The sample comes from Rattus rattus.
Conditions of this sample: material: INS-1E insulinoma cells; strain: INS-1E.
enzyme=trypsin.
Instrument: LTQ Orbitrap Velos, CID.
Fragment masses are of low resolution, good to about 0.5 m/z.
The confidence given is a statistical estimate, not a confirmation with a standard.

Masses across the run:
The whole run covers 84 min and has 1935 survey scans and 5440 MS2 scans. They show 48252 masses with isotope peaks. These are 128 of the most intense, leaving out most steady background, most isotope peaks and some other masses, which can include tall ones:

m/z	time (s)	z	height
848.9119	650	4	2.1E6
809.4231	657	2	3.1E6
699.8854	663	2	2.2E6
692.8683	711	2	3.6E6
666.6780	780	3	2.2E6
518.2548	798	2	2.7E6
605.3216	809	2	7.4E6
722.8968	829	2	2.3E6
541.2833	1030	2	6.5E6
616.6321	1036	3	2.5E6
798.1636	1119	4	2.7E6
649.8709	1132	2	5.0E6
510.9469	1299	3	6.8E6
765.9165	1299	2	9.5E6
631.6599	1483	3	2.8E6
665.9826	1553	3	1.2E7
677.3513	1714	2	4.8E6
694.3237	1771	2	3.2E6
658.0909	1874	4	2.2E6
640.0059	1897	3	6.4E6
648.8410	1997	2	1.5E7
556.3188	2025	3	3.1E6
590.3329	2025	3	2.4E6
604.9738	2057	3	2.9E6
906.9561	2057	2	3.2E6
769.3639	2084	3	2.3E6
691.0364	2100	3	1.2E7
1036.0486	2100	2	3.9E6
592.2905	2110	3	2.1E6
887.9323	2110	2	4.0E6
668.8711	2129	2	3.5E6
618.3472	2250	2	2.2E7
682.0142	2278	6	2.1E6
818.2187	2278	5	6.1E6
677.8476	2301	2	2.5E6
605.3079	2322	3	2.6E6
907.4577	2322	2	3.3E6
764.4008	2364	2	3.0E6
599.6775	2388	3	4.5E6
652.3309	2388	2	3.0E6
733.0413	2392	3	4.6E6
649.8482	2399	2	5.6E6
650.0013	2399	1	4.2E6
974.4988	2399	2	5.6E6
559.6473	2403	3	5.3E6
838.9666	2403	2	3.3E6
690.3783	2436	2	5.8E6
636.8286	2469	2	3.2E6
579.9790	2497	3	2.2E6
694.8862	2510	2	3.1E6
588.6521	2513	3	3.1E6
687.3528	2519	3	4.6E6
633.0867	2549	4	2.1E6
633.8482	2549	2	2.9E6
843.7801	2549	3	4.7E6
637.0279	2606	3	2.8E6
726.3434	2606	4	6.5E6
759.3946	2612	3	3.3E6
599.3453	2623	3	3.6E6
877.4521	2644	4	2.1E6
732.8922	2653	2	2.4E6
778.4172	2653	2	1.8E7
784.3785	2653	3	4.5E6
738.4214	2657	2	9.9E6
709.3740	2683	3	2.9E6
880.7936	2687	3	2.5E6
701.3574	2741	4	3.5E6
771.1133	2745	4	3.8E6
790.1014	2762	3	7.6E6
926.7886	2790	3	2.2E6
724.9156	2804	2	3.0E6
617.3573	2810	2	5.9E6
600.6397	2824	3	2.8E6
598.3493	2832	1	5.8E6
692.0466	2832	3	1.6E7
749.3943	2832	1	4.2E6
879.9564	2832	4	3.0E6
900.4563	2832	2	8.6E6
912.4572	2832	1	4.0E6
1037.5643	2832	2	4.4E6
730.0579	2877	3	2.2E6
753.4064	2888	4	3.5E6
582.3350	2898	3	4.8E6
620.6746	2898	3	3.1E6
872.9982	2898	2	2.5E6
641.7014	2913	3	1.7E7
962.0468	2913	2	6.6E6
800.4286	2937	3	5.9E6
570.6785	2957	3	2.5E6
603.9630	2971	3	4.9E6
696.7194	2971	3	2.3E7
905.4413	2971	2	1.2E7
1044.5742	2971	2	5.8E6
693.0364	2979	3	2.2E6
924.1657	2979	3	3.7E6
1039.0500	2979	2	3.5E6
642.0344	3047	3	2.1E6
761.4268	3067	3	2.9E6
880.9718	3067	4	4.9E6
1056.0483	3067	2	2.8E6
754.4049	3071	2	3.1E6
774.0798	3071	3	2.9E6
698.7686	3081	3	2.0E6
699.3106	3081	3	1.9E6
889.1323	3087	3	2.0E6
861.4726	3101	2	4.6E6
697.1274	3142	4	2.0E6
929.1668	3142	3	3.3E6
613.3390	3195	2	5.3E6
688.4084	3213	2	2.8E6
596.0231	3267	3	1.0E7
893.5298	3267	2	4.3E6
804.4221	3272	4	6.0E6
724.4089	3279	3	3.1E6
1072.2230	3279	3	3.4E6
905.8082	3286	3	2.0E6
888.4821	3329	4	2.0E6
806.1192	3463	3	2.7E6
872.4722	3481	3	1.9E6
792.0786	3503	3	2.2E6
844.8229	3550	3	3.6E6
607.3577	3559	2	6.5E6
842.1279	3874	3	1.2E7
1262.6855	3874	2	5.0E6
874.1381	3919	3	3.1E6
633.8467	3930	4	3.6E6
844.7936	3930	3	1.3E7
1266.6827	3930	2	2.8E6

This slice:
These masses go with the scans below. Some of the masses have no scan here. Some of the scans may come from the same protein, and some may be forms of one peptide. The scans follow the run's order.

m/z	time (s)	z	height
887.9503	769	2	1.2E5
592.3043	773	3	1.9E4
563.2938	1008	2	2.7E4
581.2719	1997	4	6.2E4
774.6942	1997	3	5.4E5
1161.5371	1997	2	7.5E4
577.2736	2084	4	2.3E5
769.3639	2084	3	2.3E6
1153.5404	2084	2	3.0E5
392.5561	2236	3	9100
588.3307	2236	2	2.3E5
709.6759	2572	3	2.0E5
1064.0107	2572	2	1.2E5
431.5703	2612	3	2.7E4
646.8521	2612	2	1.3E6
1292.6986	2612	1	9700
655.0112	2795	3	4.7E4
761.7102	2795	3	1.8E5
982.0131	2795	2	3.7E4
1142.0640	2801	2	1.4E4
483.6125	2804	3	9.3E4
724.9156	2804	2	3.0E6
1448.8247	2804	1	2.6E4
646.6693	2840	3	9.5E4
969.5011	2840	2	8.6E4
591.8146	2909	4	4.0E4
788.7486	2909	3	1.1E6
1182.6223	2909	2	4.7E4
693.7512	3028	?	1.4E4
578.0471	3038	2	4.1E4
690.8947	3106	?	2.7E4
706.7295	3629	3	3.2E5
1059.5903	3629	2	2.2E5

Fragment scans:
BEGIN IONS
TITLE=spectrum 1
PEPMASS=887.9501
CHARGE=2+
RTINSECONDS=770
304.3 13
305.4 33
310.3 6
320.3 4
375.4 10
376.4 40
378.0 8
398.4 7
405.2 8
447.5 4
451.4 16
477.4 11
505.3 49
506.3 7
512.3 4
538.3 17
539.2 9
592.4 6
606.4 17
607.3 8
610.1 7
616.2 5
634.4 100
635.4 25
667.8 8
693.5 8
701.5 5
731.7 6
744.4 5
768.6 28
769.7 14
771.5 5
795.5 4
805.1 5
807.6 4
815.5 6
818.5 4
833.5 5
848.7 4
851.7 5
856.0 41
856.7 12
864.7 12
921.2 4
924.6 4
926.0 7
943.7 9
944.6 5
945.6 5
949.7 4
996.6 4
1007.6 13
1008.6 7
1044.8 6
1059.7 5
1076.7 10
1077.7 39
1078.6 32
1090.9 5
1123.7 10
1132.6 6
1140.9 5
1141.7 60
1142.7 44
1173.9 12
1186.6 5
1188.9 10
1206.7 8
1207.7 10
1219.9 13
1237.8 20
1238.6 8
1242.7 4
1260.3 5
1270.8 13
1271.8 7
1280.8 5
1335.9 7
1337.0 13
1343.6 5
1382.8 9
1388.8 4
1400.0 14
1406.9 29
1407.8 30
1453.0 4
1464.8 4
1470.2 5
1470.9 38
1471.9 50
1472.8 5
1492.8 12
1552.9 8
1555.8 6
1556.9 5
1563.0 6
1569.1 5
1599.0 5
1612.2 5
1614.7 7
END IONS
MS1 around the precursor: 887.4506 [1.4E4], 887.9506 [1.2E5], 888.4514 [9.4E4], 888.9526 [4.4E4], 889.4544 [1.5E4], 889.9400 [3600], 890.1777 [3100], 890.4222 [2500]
Best hit: (+304.21)-AEEPM(+15.99)ETESK(+304.21), 99%
Annotation: [(376.4, "b1"), (451.4, "y1"), (477.4, "a2"), (505.3, "b2"), (506.3, "b2 isotope"), (538.3, "y2"), (606.4, "a3"), (634.4, "b3"), (635.4, "b3 isotope"), (731.7, "b4"), (768.6, "y4"), (769.7, "y4 isotope"), (1007.6, "b6"), (1008.6, "b6 isotope"), (1044.8, "y6"), (1123.7, "y7-H2O"), (1141.7, "y7"), (1142.7, "y7 isotope"), (1237.8, "b8"), (1238.6, "b8 isotope"), (1270.8, "y8"), (1271.8, "y8 isotope"), (1382.8, "y9-NH3"), (1400.0, "y9")]

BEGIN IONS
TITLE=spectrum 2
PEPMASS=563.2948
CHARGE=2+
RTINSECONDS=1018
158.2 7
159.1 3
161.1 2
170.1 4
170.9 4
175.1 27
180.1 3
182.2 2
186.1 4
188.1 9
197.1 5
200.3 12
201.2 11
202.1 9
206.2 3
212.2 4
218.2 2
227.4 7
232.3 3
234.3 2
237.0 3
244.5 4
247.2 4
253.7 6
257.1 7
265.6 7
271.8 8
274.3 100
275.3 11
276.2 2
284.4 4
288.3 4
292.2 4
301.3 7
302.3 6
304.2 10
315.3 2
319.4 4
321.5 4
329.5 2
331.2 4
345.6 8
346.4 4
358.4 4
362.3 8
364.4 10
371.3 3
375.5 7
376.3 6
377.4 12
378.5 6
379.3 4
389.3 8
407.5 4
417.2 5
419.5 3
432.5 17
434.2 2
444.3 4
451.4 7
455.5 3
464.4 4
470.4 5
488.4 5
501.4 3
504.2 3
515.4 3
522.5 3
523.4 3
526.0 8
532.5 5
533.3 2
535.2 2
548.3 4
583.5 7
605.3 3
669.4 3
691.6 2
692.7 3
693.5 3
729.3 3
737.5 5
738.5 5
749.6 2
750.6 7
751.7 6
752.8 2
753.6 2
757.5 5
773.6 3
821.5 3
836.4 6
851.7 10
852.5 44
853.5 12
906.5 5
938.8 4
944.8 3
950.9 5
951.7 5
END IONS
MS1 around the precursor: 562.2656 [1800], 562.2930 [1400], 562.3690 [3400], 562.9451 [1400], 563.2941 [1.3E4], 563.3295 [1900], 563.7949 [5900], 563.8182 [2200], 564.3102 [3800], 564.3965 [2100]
Best hit: (+304.21)-GPYDDVR, 90%
Annotation: [(158.2, "y1-NH3"), (175.1, "y1"), (274.3, "y2"), (362.3, "b1"), (389.3, "y3"), (737.5, "b4"), (852.5, "b5"), (853.5, "b5 isotope")]

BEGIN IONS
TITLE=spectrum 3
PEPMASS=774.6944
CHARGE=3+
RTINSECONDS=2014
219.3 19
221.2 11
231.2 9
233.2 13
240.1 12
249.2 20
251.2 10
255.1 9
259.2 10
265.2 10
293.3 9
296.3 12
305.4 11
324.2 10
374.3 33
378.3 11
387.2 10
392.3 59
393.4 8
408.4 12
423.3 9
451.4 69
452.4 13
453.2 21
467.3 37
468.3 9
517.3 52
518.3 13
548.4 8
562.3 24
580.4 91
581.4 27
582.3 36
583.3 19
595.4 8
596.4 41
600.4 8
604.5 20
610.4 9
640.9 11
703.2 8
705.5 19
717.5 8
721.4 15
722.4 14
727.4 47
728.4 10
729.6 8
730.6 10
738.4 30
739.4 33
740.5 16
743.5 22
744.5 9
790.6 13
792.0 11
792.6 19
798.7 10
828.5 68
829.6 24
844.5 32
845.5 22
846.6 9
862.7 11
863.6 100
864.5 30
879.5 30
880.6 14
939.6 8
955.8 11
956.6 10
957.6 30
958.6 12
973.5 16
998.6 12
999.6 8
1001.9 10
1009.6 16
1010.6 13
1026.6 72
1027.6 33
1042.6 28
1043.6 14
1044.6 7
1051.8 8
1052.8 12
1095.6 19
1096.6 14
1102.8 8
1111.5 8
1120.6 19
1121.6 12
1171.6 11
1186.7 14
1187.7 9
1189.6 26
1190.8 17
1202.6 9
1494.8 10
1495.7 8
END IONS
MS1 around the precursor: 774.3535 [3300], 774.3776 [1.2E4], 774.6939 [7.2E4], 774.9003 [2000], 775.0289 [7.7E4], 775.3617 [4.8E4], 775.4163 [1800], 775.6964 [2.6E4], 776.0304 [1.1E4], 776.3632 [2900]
Best hit: (+304.21)-SPDTSAYC(+57.02)YETM(+31.99)EK(+304.21), 90%
Annotation: [(392.3, "b1"), (393.4, "b1 isotope"), (451.4, "y1"), (452.4, "y1 isotope"), (580.4, "y2"), (581.4, "y2 isotope"), (604.5, "b3"), (705.5, "b4"), (730.6, "y8^2+"), (743.5, "y3"), (744.5, "y3 isotope"), (790.6, "b11^2+"), (792.6, "b5"), (844.5, "y4"), (863.6, "b6"), (864.5, "b6 isotope"), (973.5, "y5"), (1026.6, "b7"), (1027.6, "b7 isotope"), (1186.7, "b8"), (1187.7, "b8 isotope")]

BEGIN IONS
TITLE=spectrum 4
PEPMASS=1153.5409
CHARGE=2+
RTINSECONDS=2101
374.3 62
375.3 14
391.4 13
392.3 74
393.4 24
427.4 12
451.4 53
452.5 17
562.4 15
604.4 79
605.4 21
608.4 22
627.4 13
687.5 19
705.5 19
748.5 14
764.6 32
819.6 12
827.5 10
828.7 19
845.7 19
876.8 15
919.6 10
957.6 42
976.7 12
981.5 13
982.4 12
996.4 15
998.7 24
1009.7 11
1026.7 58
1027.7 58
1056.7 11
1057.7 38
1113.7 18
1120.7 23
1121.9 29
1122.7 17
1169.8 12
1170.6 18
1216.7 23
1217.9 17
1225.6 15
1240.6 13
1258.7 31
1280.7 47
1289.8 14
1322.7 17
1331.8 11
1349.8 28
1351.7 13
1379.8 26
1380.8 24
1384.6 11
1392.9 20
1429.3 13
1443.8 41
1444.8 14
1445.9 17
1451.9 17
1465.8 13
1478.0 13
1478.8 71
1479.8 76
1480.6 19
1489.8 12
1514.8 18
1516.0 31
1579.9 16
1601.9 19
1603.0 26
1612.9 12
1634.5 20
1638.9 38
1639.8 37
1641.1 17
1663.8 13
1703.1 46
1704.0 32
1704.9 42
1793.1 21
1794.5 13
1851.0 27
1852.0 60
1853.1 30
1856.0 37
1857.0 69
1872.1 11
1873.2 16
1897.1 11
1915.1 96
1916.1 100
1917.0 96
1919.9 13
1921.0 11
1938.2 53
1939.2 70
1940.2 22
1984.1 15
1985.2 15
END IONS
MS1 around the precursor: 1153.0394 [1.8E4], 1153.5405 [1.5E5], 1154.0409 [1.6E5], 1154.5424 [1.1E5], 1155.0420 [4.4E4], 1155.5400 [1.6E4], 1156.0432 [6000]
Relative to scan 3, the neutral mass is about 15.99 Da lighter. Shared peaks include that scan's b1, b3, b4, b7 and y1. Shifted by that mass: scan 3's y4 to 828.7, y5 to 957.6.
Best hit: (+304.21)-SPDTSAYC(+57.02)YETM(+15.99)EK(+304.21), 99%
Annotation: [(392.3, "b1"), (393.4, "b1 isotope"), (451.4, "y1"), (452.5, "y1 isotope"), (562.4, "y2-H2O"), (604.4, "b3"), (605.4, "b3 isotope"), (687.5, "b4-H2O"), (705.5, "b4"), (764.6, "a5"), (828.7, "y4"), (845.7, "b6-H2O"), (957.6, "y5"), (1026.7, "b7"), (1120.7, "y6"), (1280.7, "y7"), (1331.8, "b9-H2O"), (1349.8, "b9"), (1443.8, "y8"), (1444.8, "y8 isotope"), (1478.8, "b10"), (1479.8, "b10 isotope"), (1514.8, "y9"), (1579.9, "b11"), (1601.9, "y10"), (1703.1, "y11"), (1704.0, "y11 isotope"), (1856.0, "b13"), (1915.1, "y13"), (1916.1, "y13 isotope")]

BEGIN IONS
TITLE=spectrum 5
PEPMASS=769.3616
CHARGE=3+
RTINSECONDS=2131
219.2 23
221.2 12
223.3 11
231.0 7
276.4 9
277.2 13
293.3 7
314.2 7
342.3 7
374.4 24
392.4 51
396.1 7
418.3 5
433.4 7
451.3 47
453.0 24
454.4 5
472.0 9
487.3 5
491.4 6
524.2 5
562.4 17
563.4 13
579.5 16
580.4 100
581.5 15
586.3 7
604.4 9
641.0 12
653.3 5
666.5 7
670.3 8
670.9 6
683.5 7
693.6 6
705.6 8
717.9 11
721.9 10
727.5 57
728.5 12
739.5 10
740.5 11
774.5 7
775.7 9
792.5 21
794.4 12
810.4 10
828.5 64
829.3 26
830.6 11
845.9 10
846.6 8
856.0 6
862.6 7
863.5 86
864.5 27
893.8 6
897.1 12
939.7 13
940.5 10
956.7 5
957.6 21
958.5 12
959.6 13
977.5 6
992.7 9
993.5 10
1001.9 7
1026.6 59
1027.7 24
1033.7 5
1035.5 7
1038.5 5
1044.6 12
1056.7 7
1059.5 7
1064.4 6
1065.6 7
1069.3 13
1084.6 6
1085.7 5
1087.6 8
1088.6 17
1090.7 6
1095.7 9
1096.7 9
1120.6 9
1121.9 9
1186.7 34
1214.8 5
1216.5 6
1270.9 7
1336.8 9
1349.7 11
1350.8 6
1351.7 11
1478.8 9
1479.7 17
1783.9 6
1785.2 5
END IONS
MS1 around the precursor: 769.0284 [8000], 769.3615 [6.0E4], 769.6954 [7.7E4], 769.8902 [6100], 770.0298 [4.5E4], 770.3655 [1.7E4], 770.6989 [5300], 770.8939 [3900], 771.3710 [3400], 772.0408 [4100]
The same neutral mass as scan 4, at another charge and at about the same time. Recurring here: scan 4's b4, b7, b9, b10, y1, y4, y5 and y6.
Best hit: (+304.21)-SPDTSAYC(+57.02)YETM(+15.99)EK(+304.21), 99%
Annotation: [(392.4, "b1"), (433.4, "y1-H2O"), (451.3, "y1"), (562.4, "y2-H2O"), (580.4, "y2"), (581.5, "y2 isotope"), (586.3, "b3-H2O"), (604.4, "b3"), (641.0, "y7^2+"), (666.5, "b9-H2O^2+"), (705.6, "b4"), (727.5, "y3"), (728.5, "y3 isotope"), (774.5, "b5-H2O"), (792.5, "b5"), (828.5, "y4"), (863.5, "b6"), (864.5, "b6 isotope"), (939.7, "y5-H2O"), (957.6, "y5"), (958.5, "y5 isotope"), (1026.6, "b7"), (1027.7, "b7 isotope"), (1120.6, "y6"), (1186.7, "b8"), (1349.7, "b9"), (1350.8, "b9 isotope"), (1478.8, "b10")]

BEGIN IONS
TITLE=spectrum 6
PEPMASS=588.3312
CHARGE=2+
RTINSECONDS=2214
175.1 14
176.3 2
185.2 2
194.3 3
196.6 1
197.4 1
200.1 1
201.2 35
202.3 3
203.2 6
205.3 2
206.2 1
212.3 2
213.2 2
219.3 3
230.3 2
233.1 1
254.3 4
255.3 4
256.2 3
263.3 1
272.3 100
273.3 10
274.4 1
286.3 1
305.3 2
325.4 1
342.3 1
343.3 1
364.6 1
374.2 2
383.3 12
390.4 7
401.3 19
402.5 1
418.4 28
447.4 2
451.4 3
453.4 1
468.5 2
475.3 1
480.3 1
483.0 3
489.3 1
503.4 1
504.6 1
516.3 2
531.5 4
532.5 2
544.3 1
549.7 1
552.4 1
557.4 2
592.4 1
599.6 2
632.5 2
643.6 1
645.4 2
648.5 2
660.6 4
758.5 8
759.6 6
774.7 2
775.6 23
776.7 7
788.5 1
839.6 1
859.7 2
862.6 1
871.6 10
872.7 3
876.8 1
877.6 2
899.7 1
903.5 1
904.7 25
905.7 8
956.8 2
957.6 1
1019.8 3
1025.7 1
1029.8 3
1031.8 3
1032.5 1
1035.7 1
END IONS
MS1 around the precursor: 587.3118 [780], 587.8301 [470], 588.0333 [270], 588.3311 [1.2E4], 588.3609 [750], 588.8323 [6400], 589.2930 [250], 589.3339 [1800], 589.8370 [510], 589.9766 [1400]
Best hit: (+304.21)-LLEDEPR, 99%
Annotation: [(175.1, "y1"), (254.3, "y2-H2O"), (272.3, "y2"), (383.3, "y3-H2O"), (390.4, "a1"), (401.3, "y3"), (402.5, "y3 isotope"), (418.4, "b1"), (531.5, "b2"), (532.5, "b2 isotope"), (660.6, "b3"), (758.5, "y6"), (775.6, "b4"), (776.7, "b4 isotope"), (904.7, "b5"), (905.7, "b5 isotope")]

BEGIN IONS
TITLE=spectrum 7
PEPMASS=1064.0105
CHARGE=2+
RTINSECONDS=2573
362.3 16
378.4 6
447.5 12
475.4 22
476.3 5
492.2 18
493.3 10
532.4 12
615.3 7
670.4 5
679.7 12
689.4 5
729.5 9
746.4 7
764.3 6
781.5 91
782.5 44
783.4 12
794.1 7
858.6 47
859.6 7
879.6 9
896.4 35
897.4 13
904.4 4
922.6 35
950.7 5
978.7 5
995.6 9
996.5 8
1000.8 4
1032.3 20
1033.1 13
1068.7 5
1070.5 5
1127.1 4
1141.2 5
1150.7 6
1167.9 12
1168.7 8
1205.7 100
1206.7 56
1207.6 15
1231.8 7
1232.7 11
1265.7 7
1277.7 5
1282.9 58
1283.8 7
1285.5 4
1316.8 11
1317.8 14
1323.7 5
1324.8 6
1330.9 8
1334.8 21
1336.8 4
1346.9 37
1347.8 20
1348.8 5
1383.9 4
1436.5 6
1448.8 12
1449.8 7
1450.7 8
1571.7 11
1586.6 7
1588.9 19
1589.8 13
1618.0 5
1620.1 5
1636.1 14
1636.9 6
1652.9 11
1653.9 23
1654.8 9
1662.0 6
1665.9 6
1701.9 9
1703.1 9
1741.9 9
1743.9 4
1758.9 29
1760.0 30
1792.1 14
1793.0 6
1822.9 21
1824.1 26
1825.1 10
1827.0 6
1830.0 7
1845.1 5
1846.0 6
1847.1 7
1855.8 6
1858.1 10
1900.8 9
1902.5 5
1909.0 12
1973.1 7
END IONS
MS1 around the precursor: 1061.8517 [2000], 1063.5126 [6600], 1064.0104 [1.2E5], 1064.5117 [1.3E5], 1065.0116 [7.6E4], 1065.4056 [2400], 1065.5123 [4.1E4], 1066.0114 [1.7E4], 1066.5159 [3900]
Best hit: (+304.21)-GIGM(+15.99)NEPLVDC(+57.02)EGYPR, 99%
Annotation: [(362.3, "b1"), (447.5, "a2"), (475.4, "b2 or y4-NH3"), (492.2, "y4"), (532.4, "b3"), (781.5, "y6"), (782.5, "y6 isotope"), (896.4, "y7"), (897.4, "y7 isotope"), (922.6, "b6"), (995.6, "y8"), (1205.7, "y10"), (1206.7, "y10 isotope"), (1231.8, "b9"), (1316.8, "y11-H2O"), (1334.8, "y11"), (1346.9, "b10"), (1347.8, "b10 isotope"), (1448.8, "y12"), (1449.8, "y12 isotope"), (1618.0, "b12-H2O"), (1652.9, "y14"), (1855.8, "b14")]

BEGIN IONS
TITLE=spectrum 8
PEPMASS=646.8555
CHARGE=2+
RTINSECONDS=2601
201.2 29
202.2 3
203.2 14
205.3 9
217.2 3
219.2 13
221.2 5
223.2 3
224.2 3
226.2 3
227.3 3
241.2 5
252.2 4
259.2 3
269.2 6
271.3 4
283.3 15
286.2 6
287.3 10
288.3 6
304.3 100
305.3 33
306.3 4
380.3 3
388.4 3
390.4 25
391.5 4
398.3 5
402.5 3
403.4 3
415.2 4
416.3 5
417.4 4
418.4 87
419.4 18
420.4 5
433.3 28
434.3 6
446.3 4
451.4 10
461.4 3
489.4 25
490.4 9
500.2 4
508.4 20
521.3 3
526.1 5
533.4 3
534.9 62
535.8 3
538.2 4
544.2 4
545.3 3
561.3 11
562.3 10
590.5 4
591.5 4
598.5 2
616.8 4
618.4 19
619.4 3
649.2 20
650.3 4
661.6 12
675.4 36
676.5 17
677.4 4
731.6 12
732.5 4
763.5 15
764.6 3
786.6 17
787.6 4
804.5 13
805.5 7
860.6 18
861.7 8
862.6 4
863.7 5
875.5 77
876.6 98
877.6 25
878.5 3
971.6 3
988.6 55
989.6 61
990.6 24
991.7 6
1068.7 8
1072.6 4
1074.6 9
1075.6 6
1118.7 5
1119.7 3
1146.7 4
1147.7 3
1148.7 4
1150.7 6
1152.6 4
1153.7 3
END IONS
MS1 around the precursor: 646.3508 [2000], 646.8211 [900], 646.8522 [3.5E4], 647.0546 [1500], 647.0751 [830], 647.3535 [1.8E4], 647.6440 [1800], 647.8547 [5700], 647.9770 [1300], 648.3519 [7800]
Best hit: (+304.21)-IAELEEER, 99%
Annotation: [(286.2, "y2-H2O"), (287.3, "y2-NH3"), (304.3, "y2"), (390.4, "a1"), (416.3, "y3-NH3"), (418.4, "b1"), (419.4, "b1 isotope"), (433.3, "y3"), (434.3, "y3 isotope"), (461.4, "a2"), (489.4, "b2"), (490.4, "b2 isotope"), (562.3, "y4"), (590.5, "a3"), (618.4, "b3"), (619.4, "b3 isotope"), (675.4, "y5"), (676.5, "y5 isotope"), (731.6, "b4"), (732.5, "b4 isotope"), (804.5, "y6"), (805.5, "y6 isotope"), (860.6, "b5"), (861.7, "b5 isotope"), (875.5, "y7"), (971.6, "b6-H2O"), (989.6, "b6"), (990.6, "b6 isotope"), (1118.7, "b7"), (1119.7, "b7 isotope")]

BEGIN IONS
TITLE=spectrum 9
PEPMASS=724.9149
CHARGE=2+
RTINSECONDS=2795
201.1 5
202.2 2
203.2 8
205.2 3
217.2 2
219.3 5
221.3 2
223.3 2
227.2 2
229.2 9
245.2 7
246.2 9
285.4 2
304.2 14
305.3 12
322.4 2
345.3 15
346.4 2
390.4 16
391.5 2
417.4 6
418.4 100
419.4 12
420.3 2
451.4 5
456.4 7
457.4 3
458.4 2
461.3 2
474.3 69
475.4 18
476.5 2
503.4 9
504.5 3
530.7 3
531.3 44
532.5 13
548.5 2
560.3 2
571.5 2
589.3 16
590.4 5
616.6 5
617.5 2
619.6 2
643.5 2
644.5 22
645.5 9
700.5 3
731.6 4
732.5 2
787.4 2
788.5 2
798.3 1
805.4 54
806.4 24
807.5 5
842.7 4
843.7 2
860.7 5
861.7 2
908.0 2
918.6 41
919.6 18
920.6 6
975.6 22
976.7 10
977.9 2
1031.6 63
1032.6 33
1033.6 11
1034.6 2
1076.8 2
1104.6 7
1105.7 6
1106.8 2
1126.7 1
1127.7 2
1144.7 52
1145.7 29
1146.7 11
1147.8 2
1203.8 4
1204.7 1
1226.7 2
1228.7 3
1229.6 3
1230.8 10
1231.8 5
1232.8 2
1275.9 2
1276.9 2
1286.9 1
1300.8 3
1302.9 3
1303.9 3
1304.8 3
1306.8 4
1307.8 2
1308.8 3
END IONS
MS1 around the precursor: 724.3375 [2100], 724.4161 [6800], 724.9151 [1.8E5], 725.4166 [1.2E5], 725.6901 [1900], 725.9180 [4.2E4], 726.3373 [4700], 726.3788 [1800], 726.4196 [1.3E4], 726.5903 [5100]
Best hit: (+304.21)-LLLSEDEVAR, 99%
Annotation: [(229.2, "y2-NH3"), (246.2, "y2"), (345.3, "y3"), (390.4, "a1"), (418.4, "b1"), (419.4, "b1 isotope"), (456.4, "y4-H2O"), (474.3, "y4"), (475.4, "y4 isotope"), (503.4, "a2"), (531.3, "b2"), (532.5, "b2 isotope"), (571.5, "y5-H2O"), (589.3, "y5"), (590.4, "y5 isotope"), (616.6, "a3"), (644.5, "b3"), (645.5, "b3 isotope"), (700.5, "y6-H2O"), (731.6, "b4"), (732.5, "b4 isotope"), (805.4, "y7"), (806.4, "y7 isotope"), (842.7, "b5-H2O"), (843.7, "b5-H2O isotope"), (860.7, "b5"), (861.7, "b5 isotope"), (918.6, "y8"), (919.6, "y8 isotope"), (975.6, "b6"), (976.7, "b6 isotope"), (1031.6, "y9"), (1032.6, "y9 isotope"), (1104.6, "b7"), (1105.7, "b7 isotope"), (1203.8, "b8"), (1204.7, "b8 isotope")]

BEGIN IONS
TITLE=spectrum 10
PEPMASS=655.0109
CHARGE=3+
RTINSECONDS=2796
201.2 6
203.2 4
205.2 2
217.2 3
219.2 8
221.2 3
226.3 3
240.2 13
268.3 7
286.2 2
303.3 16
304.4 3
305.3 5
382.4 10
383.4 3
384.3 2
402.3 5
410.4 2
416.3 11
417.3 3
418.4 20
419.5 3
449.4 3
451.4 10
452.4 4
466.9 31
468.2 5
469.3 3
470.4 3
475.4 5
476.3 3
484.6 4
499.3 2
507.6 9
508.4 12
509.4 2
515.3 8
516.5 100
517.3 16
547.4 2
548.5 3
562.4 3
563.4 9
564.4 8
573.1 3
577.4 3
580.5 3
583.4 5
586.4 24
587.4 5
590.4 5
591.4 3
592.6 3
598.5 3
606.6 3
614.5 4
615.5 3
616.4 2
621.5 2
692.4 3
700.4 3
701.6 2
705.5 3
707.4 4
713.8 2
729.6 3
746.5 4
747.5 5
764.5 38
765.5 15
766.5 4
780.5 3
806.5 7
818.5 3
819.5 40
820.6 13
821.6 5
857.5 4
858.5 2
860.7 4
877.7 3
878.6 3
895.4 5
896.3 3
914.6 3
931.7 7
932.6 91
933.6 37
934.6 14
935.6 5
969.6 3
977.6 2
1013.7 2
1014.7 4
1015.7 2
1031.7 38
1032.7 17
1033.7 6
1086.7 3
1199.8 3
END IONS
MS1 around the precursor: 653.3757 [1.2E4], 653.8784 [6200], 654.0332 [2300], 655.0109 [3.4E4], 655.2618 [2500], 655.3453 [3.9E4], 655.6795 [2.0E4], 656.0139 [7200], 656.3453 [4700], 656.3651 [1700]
Best hit: (+304.21)-IGDDNLPGINSM(+15.99)LQR, 99%
Annotation: [(286.2, "y2-NH3"), (303.3, "y2"), (416.3, "y3"), (417.3, "y3 isotope"), (418.4, "b1"), (419.5, "b1 isotope"), (466.9, "b6^2+"), (475.4, "b2"), (507.6, "y9-H2O^2+"), (516.5, "y9^2+"), (563.4, "y4"), (590.4, "b3"), (705.5, "b4"), (747.5, "y6-NH3"), (764.5, "y6"), (765.5, "y6 isotope"), (819.5, "b5"), (820.6, "b5 isotope"), (914.6, "b6-H2O"), (932.6, "b6"), (933.6, "b6 isotope"), (1031.7, "y9"), (1032.7, "y9 isotope"), (1086.7, "b8"), (1199.8, "b9")]

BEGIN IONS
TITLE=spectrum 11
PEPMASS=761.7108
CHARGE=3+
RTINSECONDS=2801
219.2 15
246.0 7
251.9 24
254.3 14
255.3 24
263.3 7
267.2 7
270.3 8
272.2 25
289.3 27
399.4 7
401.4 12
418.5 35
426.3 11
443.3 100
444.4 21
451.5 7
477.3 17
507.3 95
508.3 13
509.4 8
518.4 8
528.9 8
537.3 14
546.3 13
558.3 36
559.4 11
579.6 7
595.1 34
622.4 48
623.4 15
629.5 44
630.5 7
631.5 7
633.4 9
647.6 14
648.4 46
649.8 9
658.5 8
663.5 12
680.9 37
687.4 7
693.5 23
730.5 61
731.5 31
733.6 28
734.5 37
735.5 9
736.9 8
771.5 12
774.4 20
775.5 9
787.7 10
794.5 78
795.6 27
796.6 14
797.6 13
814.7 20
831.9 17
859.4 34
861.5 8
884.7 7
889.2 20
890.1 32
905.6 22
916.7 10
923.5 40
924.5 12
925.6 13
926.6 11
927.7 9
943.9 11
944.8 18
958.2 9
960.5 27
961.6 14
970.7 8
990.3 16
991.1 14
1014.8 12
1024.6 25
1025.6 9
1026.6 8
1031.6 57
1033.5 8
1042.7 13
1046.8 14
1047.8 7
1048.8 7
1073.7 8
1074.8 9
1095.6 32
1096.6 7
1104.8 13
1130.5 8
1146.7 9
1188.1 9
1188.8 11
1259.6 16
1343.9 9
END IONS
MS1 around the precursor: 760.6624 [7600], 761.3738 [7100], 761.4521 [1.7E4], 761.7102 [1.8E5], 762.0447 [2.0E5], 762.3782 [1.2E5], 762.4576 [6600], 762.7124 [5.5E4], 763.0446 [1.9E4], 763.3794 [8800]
Best hit: (+304.21)-LQRELEDATETADAM(+15.99)NR, 99%
Annotation: [(254.3, "y4^2+"), (289.3, "y2"), (418.5, "b1"), (507.3, "y4"), (508.3, "y4 isotope"), (518.4, "a2"), (595.1, "b7^2+"), (622.4, "y5"), (623.4, "y5 isotope"), (680.9, "b9^2+"), (693.5, "y6"), (794.5, "y7"), (795.6, "y7 isotope"), (889.2, "b13^2+"), (916.7, "a5"), (923.5, "y8"), (924.5, "y8 isotope"), (944.8, "b5"), (1024.6, "y9"), (1025.6, "y9 isotope"), (1073.7, "b6"), (1095.6, "y10"), (1096.6, "y10 isotope"), (1188.8, "b7")]

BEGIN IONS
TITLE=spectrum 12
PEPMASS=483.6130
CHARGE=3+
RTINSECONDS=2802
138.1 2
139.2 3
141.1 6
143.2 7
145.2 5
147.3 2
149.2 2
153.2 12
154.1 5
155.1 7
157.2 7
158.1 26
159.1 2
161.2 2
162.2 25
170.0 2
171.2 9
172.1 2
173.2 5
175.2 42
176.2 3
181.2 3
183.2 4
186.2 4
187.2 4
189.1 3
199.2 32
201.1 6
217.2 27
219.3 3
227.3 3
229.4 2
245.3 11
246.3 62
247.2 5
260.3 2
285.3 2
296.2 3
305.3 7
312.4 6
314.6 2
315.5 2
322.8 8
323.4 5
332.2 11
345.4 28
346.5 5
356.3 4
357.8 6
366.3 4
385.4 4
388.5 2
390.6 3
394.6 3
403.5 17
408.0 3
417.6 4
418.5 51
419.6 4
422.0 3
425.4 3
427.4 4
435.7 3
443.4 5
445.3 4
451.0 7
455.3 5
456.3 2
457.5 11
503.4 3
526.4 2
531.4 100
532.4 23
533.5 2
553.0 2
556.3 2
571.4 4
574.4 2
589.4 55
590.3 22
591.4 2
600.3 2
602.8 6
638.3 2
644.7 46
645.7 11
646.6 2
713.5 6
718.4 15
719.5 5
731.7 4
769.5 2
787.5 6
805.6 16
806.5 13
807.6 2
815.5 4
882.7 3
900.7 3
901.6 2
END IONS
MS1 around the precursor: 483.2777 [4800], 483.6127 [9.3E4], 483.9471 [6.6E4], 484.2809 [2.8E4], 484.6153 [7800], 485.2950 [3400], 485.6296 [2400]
Same neutral mass as scan 9, at another charge and at about the same time. Recurring here: scan 9's b1, b2, b3, b4, y2, y3, y5 and y7.
Best hit: (+304.21)-LLLSEDEVAR, 99%
Annotation: [(158.1, "y1-NH3"), (175.2, "y1"), (246.3, "y2"), (345.4, "y3"), (403.5, "y7^2+"), (418.5, "b1"), (419.6, "b1 isotope"), (457.5, "y4-NH3"), (531.4, "b2"), (532.4, "b2 isotope"), (589.4, "y5"), (590.3, "y5 isotope"), (644.7, "b3"), (645.7, "b3 isotope"), (718.4, "y6"), (719.5, "y6 isotope"), (731.7, "b4"), (805.6, "y7")]

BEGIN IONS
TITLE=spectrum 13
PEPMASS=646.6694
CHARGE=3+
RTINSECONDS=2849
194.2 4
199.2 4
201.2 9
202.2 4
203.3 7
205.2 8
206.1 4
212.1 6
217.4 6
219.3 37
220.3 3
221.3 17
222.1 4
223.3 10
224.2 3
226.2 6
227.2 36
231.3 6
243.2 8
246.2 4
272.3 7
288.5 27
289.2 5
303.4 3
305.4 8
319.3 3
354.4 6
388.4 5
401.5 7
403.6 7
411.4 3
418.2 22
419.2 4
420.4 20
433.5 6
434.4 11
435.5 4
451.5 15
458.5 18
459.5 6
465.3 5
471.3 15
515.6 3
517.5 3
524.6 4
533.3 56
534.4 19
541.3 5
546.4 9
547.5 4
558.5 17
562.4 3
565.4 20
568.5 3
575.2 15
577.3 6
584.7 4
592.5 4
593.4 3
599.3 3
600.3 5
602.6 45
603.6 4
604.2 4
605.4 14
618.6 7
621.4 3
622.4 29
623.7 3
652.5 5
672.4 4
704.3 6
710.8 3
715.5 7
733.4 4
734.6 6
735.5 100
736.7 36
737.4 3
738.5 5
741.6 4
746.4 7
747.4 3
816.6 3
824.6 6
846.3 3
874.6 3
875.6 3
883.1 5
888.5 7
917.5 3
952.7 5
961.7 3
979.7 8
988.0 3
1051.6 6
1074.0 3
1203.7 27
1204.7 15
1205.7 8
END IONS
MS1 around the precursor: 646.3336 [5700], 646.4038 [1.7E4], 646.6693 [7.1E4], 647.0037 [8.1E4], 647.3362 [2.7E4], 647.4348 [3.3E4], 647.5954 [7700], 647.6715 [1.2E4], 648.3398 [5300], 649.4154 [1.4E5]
Best hit: (+304.21)-IM(+15.99)GIPEDEQM(+15.99)GLLR, 99%
Annotation: [(201.2, "y3^2+"), (458.5, "y4"), (459.5, "y4 isotope"), (565.4, "b2"), (602.6, "y10^2+"), (605.4, "y5"), (622.4, "b3"), (715.5, "y6-H2O"), (733.4, "y6"), (735.5, "b4"), (736.7, "b4 isotope"), (961.7, "b6"), (1203.7, "y10"), (1204.7, "y10 isotope")]

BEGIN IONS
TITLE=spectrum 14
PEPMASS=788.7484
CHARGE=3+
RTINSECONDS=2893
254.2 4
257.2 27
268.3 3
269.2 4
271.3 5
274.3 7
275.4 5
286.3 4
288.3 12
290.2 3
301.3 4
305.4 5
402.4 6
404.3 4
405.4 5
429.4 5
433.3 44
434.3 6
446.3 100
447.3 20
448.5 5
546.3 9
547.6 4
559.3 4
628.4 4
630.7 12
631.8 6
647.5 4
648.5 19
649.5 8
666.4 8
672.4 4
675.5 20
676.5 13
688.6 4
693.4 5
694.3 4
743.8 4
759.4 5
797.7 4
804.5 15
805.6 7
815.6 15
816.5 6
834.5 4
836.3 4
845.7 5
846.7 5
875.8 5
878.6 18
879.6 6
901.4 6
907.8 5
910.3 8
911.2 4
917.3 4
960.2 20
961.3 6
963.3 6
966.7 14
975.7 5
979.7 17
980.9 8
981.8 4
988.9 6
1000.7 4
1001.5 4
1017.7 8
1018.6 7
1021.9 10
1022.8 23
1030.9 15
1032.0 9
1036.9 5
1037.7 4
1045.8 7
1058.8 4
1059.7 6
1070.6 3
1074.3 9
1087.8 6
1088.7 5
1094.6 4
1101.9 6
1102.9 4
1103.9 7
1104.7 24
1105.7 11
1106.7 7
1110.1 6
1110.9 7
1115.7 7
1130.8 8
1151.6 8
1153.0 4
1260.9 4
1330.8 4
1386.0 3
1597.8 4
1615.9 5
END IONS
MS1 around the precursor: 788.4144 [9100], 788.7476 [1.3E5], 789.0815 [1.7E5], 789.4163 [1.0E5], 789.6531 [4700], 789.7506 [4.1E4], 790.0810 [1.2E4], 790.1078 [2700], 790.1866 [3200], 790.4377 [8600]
Best hit: (+304.21)-QLEEANDLLRTESDTAVR, 99%
Annotation: [(257.2, "y2-NH3"), (274.3, "y2"), (405.4, "a1"), (433.3, "b1"), (434.3, "b1 isotope"), (446.3, "y4"), (447.3, "y4 isotope"), (546.3, "b2"), (630.7, "y11^2+"), (647.5, "a3"), (648.5, "y6"), (649.5, "y6 isotope"), (675.5, "b3"), (688.6, "y12^2+"), (759.4, "y7-H2O"), (804.5, "b4"), (805.6, "b4 isotope"), (878.6, "y8"), (879.6, "y8 isotope"), (960.2, "b14^2+"), (966.7, "y17^2+"), (1104.7, "b7"), (1105.7, "b7 isotope"), (1330.8, "b9")]

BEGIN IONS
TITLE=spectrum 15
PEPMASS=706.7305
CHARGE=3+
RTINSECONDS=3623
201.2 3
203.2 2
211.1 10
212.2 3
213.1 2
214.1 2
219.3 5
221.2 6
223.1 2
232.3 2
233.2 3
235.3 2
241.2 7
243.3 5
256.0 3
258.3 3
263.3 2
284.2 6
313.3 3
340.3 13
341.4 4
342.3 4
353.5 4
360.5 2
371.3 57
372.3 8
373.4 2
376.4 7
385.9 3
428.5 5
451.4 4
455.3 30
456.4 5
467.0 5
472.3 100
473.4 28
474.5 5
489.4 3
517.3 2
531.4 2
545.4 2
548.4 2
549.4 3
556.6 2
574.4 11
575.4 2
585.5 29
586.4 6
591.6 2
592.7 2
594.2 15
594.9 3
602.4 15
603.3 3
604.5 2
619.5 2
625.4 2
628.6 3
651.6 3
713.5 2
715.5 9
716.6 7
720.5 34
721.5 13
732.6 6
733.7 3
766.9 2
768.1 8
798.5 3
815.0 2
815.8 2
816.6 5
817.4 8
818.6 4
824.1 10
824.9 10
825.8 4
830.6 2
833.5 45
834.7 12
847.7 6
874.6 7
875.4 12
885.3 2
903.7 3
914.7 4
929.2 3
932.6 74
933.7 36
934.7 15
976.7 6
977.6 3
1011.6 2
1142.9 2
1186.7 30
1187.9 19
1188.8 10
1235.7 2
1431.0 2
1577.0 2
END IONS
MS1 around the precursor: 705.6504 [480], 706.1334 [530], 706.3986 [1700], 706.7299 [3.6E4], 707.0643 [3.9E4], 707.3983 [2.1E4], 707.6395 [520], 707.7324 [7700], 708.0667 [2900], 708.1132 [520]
Best hit: (+304.21)-ASQELVPIEDFITPVR, 99%
Annotation: [(371.3, "y3"), (372.3, "y3 isotope"), (376.4, "b1"), (455.3, "y4-NH3"), (456.4, "y4-NH3 isotope"), (472.3, "y4"), (473.4, "y4 isotope"), (545.4, "y9^2+"), (574.4, "b3-NH3"), (575.4, "b3-NH3 isotope"), (585.5, "y5"), (586.4, "y5 isotope"), (591.6, "b3"), (594.2, "y10^2+"), (715.5, "y6-NH3"), (720.5, "b4"), (721.5, "b4 isotope"), (732.6, "y6"), (733.7, "y6 isotope"), (816.6, "b5-NH3"), (824.1, "b12^2+"), (833.5, "b5"), (834.7, "b5 isotope"), (847.7, "y7"), (874.6, "b13^2+"), (932.6, "b6"), (933.7, "b6 isotope"), (976.7, "y8"), (977.6, "y8 isotope"), (1186.7, "y10"), (1187.9, "y10 isotope")]

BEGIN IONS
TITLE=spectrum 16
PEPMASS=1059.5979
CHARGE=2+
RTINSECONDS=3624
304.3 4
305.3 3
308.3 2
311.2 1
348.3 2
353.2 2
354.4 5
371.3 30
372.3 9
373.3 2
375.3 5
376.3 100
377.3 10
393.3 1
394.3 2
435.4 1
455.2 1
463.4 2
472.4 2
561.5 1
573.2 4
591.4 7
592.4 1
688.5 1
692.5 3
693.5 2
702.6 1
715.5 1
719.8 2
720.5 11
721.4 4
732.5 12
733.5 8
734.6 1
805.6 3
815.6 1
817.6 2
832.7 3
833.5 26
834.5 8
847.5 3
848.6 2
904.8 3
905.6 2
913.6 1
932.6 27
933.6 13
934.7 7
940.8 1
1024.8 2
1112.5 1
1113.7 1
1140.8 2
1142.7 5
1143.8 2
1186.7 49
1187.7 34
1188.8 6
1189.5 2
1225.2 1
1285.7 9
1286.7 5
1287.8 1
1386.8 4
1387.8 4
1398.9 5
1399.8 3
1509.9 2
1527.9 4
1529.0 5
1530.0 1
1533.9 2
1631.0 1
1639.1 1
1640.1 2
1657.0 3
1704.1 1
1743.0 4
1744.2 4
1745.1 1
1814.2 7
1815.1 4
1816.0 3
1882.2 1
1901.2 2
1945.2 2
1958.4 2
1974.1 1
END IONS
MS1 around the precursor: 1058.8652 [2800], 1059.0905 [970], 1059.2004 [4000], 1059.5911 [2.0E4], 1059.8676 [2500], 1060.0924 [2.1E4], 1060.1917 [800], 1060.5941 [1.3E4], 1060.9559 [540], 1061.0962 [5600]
The same neutral mass as scan 15, at another charge and at about the same time. Shared peaks include scan 15's b3, b4, b5, b6, y3, y6, y7 and y10.
Best hit: (+304.21)-ASQELVPIEDFITPVR, 90%
Annotation: [(348.3, "a1"), (354.4, "y3-NH3"), (371.3, "y3"), (372.3, "y3 isotope"), (376.3, "b1"), (377.3, "b1 isotope"), (573.2, "b3-H2O"), (591.4, "b3"), (592.4, "b3 isotope"), (692.5, "a4"), (720.5, "b4"), (721.4, "b4 isotope"), (732.5, "y6"), (733.5, "y6 isotope"), (805.6, "a5"), (833.5, "b5"), (834.5, "b5 isotope"), (847.5, "y7"), (932.6, "b6"), (933.6, "b6 isotope"), (1142.7, "b8"), (1143.8, "b8 isotope"), (1186.7, "y10"), (1187.7, "y10 isotope"), (1285.7, "y11"), (1286.7, "y11 isotope"), (1386.8, "b10"), (1387.8, "b10 isotope"), (1398.9, "y12"), (1399.8, "y12 isotope"), (1527.9, "y13"), (1529.0, "y13 isotope"), (1533.9, "b11"), (1743.0, "y15"), (1744.2, "y15 isotope")]

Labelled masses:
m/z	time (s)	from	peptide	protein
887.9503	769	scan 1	(+304.21)-AEEPM(+15.99)ETESK(+304.21)	Chd4
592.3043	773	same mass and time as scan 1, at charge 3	(+304.21)-AEEPM(+15.99)ETESK(+304.21)	Chd4
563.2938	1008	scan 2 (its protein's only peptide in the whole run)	(+304.21)-GPYDDVR	Zftraf1 (rests on one peptide)
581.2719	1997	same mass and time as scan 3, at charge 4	(+304.21)-SPDTSAYC(+57.02)YETM(+31.99)EK(+304.21)	Map1b
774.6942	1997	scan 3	(+304.21)-SPDTSAYC(+57.02)YETM(+31.99)EK(+304.21)	Map1b
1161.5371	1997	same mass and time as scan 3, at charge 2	(+304.21)-SPDTSAYC(+57.02)YETM(+31.99)EK(+304.21)	Map1b
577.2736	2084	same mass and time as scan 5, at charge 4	(+304.21)-SPDTSAYC(+57.02)YETM(+15.99)EK(+304.21)	Map1b
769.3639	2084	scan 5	(+304.21)-SPDTSAYC(+57.02)YETM(+15.99)EK(+304.21)	Map1b
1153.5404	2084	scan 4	(+304.21)-SPDTSAYC(+57.02)YETM(+15.99)EK(+304.21)	Map1b
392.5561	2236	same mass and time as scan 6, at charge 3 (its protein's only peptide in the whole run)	(+304.21)-LLEDEPR	smctf-1 (rests on one peptide)
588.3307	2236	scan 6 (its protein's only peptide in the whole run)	(+304.21)-LLEDEPR	smctf-1 (rests on one peptide)
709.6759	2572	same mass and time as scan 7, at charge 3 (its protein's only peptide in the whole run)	(+304.21)-GIGM(+15.99)NEPLVDC(+57.02)EGYPR	Psmd9 (rests on one peptide)
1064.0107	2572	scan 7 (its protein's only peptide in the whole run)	(+304.21)-GIGM(+15.99)NEPLVDC(+57.02)EGYPR	Psmd9 (rests on one peptide)
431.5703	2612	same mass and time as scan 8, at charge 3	(+304.21)-IAELEEER	Map1b
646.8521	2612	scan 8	(+304.21)-IAELEEER	Map1b
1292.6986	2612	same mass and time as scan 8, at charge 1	(+304.21)-IAELEEER	Map1b
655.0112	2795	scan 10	(+304.21)-IGDDNLPGINSM(+15.99)LQR	Map1b
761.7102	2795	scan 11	(+304.21)-LQRELEDATETADAM(+15.99)NR	Myh9
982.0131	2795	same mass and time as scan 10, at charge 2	(+304.21)-IGDDNLPGINSM(+15.99)LQR	Map1b
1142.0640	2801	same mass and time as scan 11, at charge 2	(+304.21)-LQRELEDATETADAM(+15.99)NR	Myh9
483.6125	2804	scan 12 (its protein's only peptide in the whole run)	(+304.21)-LLLSEDEVAR	Ppcs (rests on one peptide)
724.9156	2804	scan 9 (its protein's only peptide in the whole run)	(+304.21)-LLLSEDEVAR	Ppcs (rests on one peptide)
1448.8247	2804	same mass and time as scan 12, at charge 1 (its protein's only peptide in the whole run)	(+304.21)-LLLSEDEVAR	Ppcs (rests on one peptide)
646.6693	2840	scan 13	(+304.21)-IM(+15.99)GIPEDEQM(+15.99)GLLR	Myh9
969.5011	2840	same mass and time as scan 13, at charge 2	(+304.21)-IM(+15.99)GIPEDEQM(+15.99)GLLR	Myh9
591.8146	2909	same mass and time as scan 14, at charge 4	(+304.21)-QLEEANDLLRTESDTAVR	Rock1
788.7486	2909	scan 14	(+304.21)-QLEEANDLLRTESDTAVR	Rock1
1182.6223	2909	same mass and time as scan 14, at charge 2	(+304.21)-QLEEANDLLRTESDTAVR	Rock1
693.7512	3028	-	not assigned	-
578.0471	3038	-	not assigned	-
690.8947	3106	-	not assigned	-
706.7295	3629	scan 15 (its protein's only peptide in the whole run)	(+304.21)-ASQELVPIEDFITPVR	Mrpl40 (rests on one peptide)
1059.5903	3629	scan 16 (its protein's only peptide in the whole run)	(+304.21)-ASQELVPIEDFITPVR	Mrpl40 (rests on one peptide)

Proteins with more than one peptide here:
- Scans 3, 4, 5, 8 and 10: 3 peptides of Microtubule-associated protein 1B (Map1b, P15205, Rattus norvegicus). These scans cover residues 312-326, 328-335 and 2027-2040 of its 2461 residues.
- Scans 11 and 13: 2 peptides of Myosin-9 (Myh9, Q62812, Rattus norvegicus). These scans cover residues 328-341 and 1897-1913 of its 1961 residues.